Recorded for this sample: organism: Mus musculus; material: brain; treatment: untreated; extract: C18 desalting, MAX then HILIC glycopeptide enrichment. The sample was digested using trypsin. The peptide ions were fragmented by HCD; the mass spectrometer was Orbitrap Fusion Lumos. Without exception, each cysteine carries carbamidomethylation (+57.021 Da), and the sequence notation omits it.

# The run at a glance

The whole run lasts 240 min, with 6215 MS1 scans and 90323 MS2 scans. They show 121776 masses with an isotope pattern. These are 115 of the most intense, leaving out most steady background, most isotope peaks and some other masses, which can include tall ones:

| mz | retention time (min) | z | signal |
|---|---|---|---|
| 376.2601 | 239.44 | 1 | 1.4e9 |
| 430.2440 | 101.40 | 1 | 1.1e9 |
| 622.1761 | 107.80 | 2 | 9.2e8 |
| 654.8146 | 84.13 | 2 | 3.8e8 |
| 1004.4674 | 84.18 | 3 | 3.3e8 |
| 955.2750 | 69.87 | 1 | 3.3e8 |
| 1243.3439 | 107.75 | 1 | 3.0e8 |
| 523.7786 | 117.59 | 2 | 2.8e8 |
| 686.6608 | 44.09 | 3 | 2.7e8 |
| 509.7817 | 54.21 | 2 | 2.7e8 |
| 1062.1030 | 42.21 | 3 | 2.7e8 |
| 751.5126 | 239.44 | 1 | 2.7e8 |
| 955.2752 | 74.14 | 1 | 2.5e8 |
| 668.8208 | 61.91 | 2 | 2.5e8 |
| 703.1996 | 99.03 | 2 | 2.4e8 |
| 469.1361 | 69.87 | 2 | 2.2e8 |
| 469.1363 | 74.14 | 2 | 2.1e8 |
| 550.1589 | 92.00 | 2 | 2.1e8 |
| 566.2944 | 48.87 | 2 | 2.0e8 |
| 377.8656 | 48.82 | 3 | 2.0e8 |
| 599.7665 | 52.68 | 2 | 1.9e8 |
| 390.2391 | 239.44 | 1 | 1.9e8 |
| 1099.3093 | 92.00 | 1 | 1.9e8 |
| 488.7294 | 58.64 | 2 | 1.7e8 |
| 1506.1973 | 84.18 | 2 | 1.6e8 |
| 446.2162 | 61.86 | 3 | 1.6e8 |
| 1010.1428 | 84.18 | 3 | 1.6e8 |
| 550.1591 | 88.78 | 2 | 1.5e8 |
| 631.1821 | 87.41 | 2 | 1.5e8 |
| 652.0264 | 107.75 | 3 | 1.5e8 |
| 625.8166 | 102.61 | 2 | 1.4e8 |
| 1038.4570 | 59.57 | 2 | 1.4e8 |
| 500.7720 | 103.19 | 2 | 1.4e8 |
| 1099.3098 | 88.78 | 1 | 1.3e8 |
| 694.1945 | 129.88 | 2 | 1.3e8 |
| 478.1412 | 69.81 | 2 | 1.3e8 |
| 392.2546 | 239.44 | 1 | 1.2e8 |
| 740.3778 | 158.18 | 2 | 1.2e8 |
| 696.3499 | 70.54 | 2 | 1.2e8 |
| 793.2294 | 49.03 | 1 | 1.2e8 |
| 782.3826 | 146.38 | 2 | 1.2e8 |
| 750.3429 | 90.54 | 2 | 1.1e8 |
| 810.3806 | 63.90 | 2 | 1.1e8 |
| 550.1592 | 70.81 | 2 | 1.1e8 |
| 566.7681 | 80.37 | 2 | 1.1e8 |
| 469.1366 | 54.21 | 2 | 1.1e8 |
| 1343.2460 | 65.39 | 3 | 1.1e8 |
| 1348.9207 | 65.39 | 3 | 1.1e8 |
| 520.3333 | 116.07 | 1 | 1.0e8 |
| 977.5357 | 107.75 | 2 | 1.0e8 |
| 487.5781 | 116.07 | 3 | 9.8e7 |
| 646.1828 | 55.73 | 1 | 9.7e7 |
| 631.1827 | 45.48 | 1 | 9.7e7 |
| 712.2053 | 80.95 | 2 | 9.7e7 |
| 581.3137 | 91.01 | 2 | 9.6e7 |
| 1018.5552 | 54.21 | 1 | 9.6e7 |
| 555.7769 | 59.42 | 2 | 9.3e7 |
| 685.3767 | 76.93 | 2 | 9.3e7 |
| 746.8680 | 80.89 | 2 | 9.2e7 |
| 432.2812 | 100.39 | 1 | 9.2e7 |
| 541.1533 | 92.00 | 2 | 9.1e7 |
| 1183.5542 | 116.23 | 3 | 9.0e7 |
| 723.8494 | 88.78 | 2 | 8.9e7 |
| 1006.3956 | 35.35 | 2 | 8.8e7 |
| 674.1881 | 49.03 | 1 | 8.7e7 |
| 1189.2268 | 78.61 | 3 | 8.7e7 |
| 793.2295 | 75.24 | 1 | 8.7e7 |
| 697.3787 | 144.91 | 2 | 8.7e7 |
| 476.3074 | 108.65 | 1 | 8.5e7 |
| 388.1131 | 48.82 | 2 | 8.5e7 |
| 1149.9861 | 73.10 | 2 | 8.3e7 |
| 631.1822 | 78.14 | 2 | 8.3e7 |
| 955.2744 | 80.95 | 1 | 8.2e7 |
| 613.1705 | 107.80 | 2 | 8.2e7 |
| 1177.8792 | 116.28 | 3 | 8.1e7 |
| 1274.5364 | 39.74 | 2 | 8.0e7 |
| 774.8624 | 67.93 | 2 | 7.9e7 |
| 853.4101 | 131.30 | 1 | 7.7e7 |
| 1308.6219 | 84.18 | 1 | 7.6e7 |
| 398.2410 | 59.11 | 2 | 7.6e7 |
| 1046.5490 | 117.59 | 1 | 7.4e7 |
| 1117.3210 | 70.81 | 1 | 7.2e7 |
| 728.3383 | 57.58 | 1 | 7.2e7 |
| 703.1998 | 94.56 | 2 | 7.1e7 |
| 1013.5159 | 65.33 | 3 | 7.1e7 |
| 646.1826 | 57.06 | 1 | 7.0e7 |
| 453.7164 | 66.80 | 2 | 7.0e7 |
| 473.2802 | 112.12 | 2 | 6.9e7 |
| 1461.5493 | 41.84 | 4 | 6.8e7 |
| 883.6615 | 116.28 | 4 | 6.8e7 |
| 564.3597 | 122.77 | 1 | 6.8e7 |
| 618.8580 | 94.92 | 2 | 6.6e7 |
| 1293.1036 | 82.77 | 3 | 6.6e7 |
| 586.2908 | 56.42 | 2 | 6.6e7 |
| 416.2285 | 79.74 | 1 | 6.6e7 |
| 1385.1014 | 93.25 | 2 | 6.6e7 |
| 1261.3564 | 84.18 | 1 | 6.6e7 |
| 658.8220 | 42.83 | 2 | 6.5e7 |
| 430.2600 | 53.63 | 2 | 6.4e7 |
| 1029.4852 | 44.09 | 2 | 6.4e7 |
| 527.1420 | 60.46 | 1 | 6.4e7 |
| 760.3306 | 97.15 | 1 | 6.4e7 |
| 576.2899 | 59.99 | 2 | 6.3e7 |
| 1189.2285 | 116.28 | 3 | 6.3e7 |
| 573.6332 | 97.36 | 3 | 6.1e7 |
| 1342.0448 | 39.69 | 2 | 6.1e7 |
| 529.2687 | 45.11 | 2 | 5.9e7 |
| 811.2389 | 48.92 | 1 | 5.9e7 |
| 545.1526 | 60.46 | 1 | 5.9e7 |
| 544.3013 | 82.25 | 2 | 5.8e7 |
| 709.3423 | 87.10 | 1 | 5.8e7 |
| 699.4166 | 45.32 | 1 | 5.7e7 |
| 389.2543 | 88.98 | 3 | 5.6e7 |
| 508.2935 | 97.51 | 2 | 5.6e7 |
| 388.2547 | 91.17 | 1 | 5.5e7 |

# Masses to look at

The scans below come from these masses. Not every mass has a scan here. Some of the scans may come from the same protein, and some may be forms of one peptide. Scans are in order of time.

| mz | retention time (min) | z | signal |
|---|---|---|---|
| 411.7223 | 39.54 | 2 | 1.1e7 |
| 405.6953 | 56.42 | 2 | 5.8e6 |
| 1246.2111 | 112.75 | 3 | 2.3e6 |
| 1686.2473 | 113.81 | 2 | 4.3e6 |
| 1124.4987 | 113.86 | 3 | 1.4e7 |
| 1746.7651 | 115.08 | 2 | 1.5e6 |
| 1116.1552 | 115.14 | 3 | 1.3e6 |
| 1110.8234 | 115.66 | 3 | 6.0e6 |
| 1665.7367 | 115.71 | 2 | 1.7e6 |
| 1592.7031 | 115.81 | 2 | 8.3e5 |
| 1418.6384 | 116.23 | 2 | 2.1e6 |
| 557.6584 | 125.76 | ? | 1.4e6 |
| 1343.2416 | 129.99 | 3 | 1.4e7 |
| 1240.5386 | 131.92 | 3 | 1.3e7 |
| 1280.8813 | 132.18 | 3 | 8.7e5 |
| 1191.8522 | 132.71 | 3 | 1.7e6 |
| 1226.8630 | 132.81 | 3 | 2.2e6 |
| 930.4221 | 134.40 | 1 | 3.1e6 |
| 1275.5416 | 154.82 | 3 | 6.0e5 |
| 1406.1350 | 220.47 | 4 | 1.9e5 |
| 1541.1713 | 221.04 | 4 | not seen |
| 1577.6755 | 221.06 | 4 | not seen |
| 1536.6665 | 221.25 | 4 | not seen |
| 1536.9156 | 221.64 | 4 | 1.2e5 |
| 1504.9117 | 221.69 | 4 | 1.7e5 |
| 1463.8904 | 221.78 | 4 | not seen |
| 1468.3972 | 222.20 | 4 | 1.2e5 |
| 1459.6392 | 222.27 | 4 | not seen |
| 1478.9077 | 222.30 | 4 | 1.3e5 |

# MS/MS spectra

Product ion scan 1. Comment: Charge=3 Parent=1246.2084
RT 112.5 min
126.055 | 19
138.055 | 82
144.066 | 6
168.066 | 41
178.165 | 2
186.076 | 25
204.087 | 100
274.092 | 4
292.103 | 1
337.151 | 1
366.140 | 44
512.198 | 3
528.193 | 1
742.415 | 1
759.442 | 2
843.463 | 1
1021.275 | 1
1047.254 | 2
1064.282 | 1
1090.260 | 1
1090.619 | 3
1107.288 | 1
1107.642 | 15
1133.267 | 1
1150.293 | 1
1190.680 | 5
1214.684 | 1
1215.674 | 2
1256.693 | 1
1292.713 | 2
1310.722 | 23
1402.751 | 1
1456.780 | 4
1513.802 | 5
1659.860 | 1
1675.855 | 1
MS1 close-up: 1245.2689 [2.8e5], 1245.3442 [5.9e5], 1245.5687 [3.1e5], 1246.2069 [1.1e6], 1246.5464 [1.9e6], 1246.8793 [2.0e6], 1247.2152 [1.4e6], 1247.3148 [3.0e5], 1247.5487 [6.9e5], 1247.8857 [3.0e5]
Peptide call: none found

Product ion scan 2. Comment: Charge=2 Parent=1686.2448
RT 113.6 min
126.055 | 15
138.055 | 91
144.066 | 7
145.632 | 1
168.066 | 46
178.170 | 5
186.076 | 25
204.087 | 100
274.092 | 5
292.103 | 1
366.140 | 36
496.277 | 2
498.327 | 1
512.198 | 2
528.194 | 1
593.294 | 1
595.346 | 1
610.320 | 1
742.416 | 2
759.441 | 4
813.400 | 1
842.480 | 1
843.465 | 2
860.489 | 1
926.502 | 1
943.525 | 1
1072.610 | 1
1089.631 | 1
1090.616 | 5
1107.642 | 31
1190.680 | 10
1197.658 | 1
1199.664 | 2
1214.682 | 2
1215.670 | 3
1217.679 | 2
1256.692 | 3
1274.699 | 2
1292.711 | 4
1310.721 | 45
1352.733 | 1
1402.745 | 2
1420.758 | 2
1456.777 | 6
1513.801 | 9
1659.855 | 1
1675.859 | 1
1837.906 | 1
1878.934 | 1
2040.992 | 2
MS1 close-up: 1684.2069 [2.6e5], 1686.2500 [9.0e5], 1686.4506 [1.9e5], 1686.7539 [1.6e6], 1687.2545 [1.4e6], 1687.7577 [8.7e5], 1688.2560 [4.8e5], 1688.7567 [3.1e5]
Peptide call: VLTLANFTTK with an N-glycan of about 2264 Da, composition not settled, probability 0.90
From: Thy-1 membrane glycoprotein (Thy1, P01831)
Matched peaks: 496.277 = y(4); 610.320 = y(5); 498.327 = b(5); 759.441 = b(7); 860.489 = b(8); 593.294 = y(5)-NH3; 595.346 = b(6)-NH3; 742.416 = b(7)-NH3; 842.480 = b(8)-H2O; 843.465 = b(8)-NH3; 943.525 = b(9)-H2O; 138.055 = oxonium HexNAc fragment; 144.066 = oxonium HexNAc fragment; 168.066 = oxonium HexNAc-2H2O; 186.076 = oxonium HexNAc-H2O; 204.087 = oxonium HexNAc; 366.140 = oxonium HexHexNAc; 512.198 = oxonium HexHexNAcFuc; 528.194 = oxonium Hex2HexNAc; 1107.642 = Y0; 1310.721 = Y1; 1456.777 = Y1+Fuc; 1513.801 = Y2; 1659.855 = Y2+Fuc; 1675.859 = Y3; 1837.906 = Y4

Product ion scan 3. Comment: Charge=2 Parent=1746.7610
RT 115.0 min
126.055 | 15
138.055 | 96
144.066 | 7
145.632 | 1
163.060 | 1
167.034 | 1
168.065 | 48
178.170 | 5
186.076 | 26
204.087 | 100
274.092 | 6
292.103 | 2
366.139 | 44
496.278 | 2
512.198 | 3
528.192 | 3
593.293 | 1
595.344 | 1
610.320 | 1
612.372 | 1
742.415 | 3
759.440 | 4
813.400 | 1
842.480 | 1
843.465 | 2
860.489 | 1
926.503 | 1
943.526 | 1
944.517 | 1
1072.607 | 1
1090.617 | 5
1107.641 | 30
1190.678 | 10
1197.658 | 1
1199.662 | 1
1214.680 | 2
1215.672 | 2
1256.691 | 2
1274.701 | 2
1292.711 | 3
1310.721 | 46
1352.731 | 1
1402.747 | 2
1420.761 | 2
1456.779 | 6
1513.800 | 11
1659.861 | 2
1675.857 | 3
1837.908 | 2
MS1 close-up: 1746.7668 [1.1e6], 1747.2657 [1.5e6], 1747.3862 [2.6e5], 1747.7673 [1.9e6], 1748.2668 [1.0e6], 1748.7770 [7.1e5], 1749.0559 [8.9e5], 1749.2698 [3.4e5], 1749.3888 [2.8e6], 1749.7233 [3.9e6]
Peptide call: VLTLANFTTK carrying about 2385 Da of N-glycan of unsettled composition, probability 0.90
From: Thy-1 membrane glycoprotein (Thy1, P01831)
Matched peaks: 496.278 = y(4); 610.320 = y(5); 612.372 = b(6); 759.440 = b(7); 860.489 = b(8); 593.293 = y(5)-NH3; 595.344 = b(6)-NH3; 742.415 = b(7)-NH3; 842.480 = b(8)-H2O; 843.465 = b(8)-NH3; 943.526 = b(9)-H2O; 944.517 = b(9)-NH3; 138.055 = oxonium HexNAc fragment; 144.066 = oxonium HexNAc fragment; 168.065 = oxonium HexNAc-2H2O; 186.076 = oxonium HexNAc-H2O; 204.087 = oxonium HexNAc; 366.139 = oxonium HexHexNAc; 512.198 = oxonium HexHexNAcFuc; 528.192 = oxonium Hex2HexNAc; 1107.641 = Y0; 1310.721 = Y1; 1456.779 = Y1+Fuc; 1513.800 = Y2; 1659.861 = Y2+Fuc; 1675.857 = Y3; 1837.908 = Y4

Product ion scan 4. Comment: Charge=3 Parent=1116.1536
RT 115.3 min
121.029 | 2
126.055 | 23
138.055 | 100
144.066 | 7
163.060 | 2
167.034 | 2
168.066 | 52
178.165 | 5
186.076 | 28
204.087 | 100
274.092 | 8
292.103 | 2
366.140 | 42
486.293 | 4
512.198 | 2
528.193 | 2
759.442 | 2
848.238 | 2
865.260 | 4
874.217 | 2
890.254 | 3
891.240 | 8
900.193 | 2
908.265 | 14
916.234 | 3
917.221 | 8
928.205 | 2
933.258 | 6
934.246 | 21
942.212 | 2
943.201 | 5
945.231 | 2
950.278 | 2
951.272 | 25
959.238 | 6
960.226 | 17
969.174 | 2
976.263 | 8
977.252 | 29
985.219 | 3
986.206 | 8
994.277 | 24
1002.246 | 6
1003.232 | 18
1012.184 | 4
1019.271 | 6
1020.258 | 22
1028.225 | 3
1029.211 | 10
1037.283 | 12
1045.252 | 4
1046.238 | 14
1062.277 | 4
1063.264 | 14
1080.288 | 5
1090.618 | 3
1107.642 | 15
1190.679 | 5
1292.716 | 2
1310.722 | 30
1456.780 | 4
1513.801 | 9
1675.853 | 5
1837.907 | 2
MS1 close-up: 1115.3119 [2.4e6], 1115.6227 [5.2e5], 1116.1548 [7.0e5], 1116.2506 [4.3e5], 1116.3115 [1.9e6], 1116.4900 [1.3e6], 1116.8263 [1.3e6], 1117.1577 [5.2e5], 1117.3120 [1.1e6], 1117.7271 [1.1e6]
Peptide call: unassigned

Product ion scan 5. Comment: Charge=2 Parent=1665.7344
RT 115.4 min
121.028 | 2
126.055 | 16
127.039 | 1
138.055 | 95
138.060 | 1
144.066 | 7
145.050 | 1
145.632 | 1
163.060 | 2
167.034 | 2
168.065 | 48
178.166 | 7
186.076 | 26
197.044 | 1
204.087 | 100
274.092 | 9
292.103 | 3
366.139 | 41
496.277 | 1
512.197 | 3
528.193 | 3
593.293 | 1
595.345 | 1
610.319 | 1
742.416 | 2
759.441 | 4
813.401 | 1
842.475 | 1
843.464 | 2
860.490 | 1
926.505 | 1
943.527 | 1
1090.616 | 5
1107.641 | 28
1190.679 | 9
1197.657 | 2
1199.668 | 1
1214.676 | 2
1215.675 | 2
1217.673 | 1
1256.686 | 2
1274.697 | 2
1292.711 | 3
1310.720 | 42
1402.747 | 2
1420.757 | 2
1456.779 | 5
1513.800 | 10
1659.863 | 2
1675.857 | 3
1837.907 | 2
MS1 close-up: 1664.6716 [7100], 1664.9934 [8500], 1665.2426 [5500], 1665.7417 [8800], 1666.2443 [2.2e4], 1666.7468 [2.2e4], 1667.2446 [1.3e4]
Peptide call: VLTLANFTTK, glycosylated (about 2223 Da of glycan, composition uncertain), probability 0.90
From: Thy-1 membrane glycoprotein (Thy1, P01831)
Matched peaks: 496.277 = y(4); 610.319 = y(5); 759.441 = b(7); 860.490 = b(8); 593.293 = y(5)-NH3; 595.345 = b(6)-NH3; 742.416 = b(7)-NH3; 842.475 = b(8)-H2O; 843.464 = b(8)-NH3; 943.527 = b(9)-H2O; 138.055 = oxonium HexNAc fragment; 144.066 = oxonium HexNAc fragment; 168.065 = oxonium HexNAc-2H2O; 186.076 = oxonium HexNAc-H2O; 204.087 = oxonium HexNAc; 366.139 = oxonium HexHexNAc; 512.197 = oxonium HexHexNAcFuc; 528.193 = oxonium Hex2HexNAc; 1107.641 = Y0; 1310.720 = Y1; 1456.779 = Y1+Fuc; 1513.800 = Y2; 1659.863 = Y2+Fuc; 1675.857 = Y3; 1837.907 = Y4

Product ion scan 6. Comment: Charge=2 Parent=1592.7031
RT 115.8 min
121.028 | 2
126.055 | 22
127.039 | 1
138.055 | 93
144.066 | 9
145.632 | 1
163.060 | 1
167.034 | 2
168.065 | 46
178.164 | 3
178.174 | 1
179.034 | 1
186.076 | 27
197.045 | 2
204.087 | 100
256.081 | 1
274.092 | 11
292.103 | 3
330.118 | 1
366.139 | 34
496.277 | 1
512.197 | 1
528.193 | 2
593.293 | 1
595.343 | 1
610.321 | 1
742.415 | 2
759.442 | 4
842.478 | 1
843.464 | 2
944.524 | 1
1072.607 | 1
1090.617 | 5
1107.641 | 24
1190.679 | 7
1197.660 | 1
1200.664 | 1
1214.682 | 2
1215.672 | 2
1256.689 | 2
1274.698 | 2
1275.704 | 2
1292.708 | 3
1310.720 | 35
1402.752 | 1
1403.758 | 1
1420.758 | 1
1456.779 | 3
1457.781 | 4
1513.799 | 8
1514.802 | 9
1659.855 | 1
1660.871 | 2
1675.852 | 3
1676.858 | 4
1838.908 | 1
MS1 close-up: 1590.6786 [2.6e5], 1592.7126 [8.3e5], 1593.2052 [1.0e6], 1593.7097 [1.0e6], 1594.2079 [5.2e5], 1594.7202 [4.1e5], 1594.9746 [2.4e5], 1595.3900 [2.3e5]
Peptide call: VLTLANFTTK with an N-glycan of about 2077 Da, composition not settled, probability 0.90
From: Thy-1 membrane glycoprotein (Thy1, P01831)
Matched peaks: 496.277 = y(4); 610.321 = y(5); 759.442 = b(7); 593.293 = y(5)-NH3; 595.343 = b(6)-NH3; 742.415 = b(7)-NH3; 842.478 = b(8)-H2O; 843.464 = b(8)-NH3; 944.524 = b(9)-NH3; 138.055 = oxonium HexNAc fragment; 144.066 = oxonium HexNAc fragment; 168.065 = oxonium HexNAc-2H2O; 186.076 = oxonium HexNAc-H2O; 204.087 = oxonium HexNAc; 366.139 = oxonium HexHexNAc; 512.197 = oxonium HexHexNAcFuc; 528.193 = oxonium Hex2HexNAc; 1107.641 = Y0; 1310.720 = Y1; 1456.779 = Y1+Fuc; 1513.799 = Y2; 1659.855 = Y2+Fuc; 1675.852 = Y3; 1457.781 = Y1+Fuc isotope; 1514.802 = Y2 isotope; 1660.871 = Y2+Fuc isotope; 1676.858 = Y3 isotope

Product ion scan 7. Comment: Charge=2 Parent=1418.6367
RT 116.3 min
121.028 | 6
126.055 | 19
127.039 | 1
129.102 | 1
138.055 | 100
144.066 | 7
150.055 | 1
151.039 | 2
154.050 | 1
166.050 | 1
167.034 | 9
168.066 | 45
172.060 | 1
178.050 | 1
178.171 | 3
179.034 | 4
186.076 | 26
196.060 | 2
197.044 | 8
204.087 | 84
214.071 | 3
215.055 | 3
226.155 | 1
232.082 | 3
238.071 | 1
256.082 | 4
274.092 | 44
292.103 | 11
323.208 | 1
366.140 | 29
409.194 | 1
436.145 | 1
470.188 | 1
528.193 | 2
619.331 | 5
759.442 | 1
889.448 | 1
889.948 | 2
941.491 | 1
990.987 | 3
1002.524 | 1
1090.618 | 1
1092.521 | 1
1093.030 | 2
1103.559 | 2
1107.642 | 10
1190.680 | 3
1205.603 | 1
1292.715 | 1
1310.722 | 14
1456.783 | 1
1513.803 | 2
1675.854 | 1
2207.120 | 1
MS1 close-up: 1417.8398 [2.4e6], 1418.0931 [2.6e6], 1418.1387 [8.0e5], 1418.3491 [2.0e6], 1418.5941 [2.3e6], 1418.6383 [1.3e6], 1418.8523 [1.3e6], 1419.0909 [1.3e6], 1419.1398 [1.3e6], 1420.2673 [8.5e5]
Peptide call: unassigned

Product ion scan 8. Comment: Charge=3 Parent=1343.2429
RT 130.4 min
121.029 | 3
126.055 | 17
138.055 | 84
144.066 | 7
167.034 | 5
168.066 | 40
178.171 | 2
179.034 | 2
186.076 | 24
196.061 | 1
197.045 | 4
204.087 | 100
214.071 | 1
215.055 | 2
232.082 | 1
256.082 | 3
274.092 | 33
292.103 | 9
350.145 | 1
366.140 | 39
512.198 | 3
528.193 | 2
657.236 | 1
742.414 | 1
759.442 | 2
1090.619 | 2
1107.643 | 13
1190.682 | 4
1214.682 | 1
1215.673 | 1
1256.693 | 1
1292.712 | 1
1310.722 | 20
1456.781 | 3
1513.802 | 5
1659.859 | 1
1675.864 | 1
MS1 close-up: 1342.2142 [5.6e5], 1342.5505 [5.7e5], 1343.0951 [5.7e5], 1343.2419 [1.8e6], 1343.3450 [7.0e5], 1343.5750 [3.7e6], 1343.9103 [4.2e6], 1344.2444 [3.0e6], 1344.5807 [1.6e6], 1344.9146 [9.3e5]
Peptide call: no confident match

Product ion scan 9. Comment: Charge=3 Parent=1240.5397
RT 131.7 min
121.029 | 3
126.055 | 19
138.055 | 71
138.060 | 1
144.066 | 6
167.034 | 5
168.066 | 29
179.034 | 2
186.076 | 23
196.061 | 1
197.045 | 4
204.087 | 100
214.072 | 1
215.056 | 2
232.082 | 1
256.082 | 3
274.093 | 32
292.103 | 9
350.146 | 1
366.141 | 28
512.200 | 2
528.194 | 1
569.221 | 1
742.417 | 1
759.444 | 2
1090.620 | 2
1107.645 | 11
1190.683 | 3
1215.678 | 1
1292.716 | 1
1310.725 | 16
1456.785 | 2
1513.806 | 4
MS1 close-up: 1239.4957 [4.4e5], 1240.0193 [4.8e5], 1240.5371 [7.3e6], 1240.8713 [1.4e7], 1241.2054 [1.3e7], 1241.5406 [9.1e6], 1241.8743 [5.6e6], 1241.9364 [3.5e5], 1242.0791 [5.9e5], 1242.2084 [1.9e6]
Peptide call: no confident match

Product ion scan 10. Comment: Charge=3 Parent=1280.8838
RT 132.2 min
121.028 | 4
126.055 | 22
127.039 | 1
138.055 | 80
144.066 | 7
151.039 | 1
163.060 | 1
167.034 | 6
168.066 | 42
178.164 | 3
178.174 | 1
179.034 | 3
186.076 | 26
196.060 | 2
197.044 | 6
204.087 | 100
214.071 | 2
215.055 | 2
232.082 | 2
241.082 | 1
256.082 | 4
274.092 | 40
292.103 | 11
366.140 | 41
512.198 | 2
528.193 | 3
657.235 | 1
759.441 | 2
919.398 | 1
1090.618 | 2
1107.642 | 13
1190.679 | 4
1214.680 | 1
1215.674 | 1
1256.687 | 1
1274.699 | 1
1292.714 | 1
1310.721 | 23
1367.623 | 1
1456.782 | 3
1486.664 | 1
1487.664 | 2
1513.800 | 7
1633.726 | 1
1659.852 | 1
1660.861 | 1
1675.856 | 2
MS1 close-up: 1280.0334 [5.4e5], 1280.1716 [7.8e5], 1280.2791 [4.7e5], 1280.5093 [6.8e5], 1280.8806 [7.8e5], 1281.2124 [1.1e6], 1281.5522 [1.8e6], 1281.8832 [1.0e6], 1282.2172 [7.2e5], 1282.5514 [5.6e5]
Peptide call: unassigned

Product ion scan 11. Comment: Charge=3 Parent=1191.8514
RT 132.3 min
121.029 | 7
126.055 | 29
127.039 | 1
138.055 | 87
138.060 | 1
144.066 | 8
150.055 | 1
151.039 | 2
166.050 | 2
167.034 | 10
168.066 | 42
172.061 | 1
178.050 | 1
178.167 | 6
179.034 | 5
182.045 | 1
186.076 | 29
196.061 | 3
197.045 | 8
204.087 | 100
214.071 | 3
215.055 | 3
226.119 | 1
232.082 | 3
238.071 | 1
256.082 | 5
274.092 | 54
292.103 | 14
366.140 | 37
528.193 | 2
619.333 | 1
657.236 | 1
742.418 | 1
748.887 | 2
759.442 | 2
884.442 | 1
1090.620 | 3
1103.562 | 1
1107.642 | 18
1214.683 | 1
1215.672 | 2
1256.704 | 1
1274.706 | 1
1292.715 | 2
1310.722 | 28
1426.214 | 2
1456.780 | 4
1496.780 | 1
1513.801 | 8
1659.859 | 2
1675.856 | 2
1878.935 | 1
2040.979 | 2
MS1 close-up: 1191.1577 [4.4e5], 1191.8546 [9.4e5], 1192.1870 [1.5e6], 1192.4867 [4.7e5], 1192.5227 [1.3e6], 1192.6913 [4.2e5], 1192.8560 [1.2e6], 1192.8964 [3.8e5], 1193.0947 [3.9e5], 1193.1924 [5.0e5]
Peptide call: unassigned

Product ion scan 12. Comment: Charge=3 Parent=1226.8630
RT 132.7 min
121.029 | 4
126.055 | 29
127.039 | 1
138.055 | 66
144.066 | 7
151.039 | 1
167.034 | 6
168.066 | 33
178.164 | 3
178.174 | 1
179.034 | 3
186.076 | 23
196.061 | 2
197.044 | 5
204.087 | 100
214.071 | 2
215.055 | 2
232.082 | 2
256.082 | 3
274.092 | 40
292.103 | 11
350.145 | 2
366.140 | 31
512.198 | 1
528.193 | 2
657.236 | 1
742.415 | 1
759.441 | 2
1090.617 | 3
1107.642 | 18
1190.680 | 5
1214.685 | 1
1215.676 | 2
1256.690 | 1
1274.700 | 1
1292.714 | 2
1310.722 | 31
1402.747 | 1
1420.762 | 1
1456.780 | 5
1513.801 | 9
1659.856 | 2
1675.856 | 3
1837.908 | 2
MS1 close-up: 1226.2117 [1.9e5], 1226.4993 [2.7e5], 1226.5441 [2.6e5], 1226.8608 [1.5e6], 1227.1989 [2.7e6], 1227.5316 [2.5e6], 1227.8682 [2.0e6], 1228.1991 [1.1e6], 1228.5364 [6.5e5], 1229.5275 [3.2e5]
Peptide call: no confident match

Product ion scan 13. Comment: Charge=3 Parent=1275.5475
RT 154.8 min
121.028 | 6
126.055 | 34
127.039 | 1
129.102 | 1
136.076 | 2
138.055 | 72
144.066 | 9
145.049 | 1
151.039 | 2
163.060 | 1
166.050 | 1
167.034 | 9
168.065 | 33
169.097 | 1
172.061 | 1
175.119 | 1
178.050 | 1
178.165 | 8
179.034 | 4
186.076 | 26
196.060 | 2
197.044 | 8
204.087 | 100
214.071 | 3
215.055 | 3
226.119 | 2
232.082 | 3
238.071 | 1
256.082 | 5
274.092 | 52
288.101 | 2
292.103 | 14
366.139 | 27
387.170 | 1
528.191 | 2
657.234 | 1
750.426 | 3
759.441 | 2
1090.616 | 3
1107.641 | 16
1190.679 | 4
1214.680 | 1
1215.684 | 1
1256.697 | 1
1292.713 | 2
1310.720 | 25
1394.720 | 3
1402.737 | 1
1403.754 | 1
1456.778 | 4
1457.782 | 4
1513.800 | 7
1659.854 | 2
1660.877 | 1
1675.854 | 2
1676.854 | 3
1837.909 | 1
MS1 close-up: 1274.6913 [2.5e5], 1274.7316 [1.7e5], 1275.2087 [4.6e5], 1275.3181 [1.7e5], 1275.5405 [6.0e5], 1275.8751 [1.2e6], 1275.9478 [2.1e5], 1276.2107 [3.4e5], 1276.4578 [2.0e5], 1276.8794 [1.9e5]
Peptide call: unidentified

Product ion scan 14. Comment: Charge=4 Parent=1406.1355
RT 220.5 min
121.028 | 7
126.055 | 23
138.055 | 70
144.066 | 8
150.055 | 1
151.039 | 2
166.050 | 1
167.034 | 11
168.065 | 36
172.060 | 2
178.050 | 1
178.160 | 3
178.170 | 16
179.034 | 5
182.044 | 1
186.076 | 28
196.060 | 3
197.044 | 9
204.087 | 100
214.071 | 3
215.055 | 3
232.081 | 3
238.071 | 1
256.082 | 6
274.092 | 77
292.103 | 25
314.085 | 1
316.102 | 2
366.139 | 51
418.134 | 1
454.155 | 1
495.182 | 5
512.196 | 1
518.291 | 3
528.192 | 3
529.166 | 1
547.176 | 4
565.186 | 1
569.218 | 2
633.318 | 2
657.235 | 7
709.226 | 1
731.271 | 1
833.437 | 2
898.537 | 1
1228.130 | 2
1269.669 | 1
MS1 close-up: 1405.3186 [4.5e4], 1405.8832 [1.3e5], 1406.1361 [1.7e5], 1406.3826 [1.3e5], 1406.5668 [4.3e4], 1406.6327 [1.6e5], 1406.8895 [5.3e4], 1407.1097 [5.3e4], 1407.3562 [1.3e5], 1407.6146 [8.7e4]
Peptide call: unidentified

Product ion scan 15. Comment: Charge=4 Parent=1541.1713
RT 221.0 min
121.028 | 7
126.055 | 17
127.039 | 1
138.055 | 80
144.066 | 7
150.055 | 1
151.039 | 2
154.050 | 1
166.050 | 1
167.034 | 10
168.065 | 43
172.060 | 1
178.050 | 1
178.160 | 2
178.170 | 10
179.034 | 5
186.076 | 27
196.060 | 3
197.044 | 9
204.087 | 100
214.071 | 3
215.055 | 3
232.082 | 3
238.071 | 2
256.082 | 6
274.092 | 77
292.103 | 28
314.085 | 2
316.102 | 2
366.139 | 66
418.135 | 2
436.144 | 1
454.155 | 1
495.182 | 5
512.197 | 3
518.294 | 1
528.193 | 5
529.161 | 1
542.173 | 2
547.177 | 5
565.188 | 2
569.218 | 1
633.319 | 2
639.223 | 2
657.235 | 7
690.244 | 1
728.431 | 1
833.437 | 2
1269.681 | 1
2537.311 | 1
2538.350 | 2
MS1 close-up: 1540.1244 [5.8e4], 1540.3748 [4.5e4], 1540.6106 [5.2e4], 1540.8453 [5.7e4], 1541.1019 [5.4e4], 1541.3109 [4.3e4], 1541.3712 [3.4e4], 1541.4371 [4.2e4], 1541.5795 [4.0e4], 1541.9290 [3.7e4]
Peptide call: unidentified

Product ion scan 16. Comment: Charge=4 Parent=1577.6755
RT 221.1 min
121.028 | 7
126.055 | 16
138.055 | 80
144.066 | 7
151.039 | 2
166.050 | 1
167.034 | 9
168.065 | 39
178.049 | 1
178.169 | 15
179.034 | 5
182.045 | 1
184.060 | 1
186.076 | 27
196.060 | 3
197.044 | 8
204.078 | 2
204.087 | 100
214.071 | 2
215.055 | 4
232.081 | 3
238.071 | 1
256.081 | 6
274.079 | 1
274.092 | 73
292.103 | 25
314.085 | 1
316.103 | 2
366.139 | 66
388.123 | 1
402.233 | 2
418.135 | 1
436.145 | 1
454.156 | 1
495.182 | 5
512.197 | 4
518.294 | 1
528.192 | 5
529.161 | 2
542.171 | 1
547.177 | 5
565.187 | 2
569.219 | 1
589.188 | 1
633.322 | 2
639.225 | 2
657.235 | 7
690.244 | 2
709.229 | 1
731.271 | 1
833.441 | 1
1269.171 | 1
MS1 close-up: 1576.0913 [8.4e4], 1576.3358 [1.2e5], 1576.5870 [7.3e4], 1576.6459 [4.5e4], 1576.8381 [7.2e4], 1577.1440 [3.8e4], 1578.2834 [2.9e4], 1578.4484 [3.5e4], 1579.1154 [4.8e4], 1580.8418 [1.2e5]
Peptide call: unassigned

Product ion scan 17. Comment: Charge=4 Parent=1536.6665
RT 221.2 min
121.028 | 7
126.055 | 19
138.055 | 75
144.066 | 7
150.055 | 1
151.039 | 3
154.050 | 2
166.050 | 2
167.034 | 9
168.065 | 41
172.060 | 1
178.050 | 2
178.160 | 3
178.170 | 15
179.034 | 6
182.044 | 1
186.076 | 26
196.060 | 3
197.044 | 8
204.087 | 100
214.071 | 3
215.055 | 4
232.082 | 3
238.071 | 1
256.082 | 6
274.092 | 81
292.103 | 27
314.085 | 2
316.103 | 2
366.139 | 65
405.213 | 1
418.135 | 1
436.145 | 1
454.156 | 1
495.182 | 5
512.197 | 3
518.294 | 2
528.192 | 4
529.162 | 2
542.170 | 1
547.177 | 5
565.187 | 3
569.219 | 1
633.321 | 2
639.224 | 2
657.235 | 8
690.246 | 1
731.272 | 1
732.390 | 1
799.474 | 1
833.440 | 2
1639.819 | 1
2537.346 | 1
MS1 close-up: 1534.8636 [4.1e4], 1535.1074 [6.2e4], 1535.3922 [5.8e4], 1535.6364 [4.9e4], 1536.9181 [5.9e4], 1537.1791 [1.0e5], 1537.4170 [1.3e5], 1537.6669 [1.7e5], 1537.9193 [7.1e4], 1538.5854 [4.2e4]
Peptide call: none found

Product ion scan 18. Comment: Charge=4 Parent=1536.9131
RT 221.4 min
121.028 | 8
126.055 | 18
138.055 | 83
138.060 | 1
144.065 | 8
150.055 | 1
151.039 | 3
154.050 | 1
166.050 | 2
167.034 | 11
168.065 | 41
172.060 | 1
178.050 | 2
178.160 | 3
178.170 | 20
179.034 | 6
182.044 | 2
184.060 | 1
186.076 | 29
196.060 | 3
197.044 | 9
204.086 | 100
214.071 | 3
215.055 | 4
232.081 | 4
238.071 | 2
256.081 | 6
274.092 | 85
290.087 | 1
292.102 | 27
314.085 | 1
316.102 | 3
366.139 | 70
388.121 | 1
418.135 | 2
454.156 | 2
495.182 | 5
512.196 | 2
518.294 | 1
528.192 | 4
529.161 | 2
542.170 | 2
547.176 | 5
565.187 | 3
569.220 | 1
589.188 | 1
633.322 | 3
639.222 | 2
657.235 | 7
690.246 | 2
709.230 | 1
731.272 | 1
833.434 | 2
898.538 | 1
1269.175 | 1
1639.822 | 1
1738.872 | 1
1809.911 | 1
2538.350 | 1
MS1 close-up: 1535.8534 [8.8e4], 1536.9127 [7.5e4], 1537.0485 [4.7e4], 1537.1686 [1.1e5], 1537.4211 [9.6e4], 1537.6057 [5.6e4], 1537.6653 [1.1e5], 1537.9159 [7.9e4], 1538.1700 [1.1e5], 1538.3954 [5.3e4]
Peptide call: not identified

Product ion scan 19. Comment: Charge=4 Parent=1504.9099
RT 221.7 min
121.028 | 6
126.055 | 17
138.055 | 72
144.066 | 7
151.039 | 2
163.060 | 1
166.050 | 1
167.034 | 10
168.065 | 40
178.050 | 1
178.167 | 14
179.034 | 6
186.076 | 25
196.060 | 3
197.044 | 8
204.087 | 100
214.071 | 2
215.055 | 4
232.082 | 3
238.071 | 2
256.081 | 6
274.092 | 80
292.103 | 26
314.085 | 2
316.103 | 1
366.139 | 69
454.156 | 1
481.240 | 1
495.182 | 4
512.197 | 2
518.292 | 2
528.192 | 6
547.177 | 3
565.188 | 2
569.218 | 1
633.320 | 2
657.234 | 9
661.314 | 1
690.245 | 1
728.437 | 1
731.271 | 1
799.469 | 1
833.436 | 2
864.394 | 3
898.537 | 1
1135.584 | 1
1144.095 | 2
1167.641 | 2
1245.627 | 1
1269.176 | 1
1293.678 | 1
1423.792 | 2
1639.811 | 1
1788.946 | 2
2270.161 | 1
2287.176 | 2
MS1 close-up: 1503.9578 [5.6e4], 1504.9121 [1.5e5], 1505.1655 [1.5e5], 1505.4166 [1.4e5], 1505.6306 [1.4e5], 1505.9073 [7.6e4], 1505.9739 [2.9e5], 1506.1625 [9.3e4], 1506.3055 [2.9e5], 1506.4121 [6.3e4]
Peptide call: YLQPLLAVQFTNLTVDTEIR with an N-glycan of about 3680 Da, composition not settled, taking the precursor as the M+2 isotope peak, probability 0.90
From: Sodium/potassium-transporting ATPase subunit beta-1 (Atp1b1, P14094)
Matched peaks: 518.292 = y(4); 633.320 = y(5); 833.436 = y(7); 728.437 = b(6); 799.469 = b(7); 898.537 = b(8); 138.055 = oxonium HexNAc fragment; 144.066 = oxonium HexNAc fragment; 168.065 = oxonium HexNAc-2H2O; 186.076 = oxonium HexNAc-H2O; 204.087 = oxonium HexNAc; 274.092 = oxonium NeuAc-H2O; 292.103 = oxonium NeuAc; 366.139 = oxonium HexHexNAc; 512.197 = oxonium HexHexNAcFuc; 528.192 = oxonium Hex2HexNAc; 657.234 = oxonium HexHexNAcNeuAc; 1167.641 = Y0++; 1269.176 = Y1++

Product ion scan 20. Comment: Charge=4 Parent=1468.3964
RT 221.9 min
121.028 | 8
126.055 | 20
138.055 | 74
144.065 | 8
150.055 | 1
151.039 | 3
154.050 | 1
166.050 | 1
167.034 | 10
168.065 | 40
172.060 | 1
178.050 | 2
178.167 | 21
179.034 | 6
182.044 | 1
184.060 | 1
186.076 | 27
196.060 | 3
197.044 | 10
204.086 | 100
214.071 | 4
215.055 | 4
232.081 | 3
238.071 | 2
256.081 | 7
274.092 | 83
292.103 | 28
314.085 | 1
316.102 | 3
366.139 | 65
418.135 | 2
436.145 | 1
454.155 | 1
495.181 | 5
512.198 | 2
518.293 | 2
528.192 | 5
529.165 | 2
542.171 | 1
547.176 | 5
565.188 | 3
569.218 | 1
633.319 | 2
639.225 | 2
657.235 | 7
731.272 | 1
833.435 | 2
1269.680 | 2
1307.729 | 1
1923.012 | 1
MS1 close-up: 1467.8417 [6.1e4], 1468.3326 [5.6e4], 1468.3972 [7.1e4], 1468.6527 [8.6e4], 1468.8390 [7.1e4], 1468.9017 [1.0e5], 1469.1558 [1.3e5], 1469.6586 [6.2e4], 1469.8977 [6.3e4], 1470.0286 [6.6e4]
Peptide call: not identified

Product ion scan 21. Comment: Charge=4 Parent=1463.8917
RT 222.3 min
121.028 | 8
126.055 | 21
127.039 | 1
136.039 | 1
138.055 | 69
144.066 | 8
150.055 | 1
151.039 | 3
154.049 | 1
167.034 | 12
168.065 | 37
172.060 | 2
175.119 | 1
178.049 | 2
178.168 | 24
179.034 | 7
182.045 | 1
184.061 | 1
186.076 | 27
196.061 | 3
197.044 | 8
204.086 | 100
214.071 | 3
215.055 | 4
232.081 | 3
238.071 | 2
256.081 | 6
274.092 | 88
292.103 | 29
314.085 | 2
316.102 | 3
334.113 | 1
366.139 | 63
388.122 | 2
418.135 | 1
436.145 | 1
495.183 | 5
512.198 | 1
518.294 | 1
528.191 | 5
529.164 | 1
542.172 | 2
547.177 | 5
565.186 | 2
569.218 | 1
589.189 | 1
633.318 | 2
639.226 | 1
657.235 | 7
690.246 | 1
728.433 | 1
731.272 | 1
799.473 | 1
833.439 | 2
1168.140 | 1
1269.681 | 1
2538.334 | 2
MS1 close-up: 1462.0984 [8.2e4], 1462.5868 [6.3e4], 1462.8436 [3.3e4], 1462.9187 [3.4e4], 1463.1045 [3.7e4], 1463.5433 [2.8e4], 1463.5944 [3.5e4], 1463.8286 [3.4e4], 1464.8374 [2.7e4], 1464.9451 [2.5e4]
Peptide call: no peptide assigned

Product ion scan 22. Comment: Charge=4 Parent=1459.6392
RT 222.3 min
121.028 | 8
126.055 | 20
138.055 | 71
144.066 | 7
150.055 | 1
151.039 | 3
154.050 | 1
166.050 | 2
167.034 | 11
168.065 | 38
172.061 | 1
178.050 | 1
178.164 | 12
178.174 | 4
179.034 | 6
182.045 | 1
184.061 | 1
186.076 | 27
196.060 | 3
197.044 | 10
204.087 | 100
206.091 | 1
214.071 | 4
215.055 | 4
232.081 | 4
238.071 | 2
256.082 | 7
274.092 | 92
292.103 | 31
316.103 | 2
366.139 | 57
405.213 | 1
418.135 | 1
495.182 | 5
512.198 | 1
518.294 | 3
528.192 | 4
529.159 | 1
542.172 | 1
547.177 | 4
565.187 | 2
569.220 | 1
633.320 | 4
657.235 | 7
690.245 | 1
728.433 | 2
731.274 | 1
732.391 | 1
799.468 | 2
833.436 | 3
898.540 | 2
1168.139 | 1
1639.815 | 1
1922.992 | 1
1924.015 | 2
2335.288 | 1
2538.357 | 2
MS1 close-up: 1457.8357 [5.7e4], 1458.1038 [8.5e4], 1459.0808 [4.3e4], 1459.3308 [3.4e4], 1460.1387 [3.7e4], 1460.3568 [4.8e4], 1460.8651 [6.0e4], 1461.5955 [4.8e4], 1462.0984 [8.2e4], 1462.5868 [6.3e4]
Peptide call: unknown

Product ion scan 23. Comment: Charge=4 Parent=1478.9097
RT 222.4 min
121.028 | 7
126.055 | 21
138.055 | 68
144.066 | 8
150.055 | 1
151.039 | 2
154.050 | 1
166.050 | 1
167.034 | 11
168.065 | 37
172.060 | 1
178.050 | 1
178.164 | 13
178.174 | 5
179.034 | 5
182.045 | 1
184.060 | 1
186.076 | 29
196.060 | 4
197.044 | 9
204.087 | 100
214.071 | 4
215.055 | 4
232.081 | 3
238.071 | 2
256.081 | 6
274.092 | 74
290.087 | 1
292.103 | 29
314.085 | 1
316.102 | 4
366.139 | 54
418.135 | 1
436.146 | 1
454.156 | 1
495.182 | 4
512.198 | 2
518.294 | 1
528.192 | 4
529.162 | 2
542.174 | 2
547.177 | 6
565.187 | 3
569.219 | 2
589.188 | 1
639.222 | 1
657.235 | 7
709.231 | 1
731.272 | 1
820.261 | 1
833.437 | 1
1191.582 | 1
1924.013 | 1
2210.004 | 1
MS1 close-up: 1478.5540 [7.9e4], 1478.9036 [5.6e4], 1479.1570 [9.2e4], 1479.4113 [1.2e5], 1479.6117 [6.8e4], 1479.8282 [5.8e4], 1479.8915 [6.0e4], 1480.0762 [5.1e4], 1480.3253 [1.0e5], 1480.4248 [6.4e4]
Peptide call: unassigned

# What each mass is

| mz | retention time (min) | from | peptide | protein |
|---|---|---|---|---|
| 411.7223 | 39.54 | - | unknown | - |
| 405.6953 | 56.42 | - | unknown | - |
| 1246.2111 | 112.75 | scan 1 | unknown | - |
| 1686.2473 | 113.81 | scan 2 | VLTLANFTTK, glycosylated (about 2264 Da of glycan, composition uncertain) | Thy1 |
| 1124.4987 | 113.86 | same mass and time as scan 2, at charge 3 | VLTLANFTTK with an N-glycan of about 2264 Da, composition not settled | Thy1 |
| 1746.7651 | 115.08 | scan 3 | VLTLANFTTK plus an N-glycan near 2385 Da; its composition is open | Thy1 |
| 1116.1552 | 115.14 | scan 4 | unknown | - |
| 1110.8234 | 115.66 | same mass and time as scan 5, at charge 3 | VLTLANFTTK, glycosylated (about 2223 Da of glycan, composition uncertain) | Thy1 |
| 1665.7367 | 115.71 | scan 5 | VLTLANFTTK with an N-glycan of about 2223 Da, composition not settled | Thy1 |
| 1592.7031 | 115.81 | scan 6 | VLTLANFTTK plus an N-glycan near 2077 Da; its composition is open | Thy1 |
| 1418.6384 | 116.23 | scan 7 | unknown | - |
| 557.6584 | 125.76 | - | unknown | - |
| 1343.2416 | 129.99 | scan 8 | unknown | - |
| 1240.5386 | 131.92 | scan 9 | unknown | - |
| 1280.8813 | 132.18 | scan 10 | unknown | - |
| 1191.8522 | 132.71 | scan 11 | unknown | - |
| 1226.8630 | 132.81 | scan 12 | unknown | - |
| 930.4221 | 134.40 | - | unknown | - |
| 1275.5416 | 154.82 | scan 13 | unknown | - |
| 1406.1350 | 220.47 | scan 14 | unknown | - |
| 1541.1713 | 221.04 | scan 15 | unknown | - |
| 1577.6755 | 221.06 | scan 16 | unknown | - |
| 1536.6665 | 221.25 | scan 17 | unknown | - |
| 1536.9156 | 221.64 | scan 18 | unknown | - |
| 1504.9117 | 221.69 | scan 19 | YLQPLLAVQFTNLTVDTEIR carrying about 3680 Da of N-glycan of unsettled composition, taking the precursor as the M+2 isotope peak | Atp1b1 |
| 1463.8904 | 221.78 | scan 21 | unknown | - |
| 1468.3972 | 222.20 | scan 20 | unknown | - |
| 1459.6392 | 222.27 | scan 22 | unknown | - |
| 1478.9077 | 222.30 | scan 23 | unknown | - |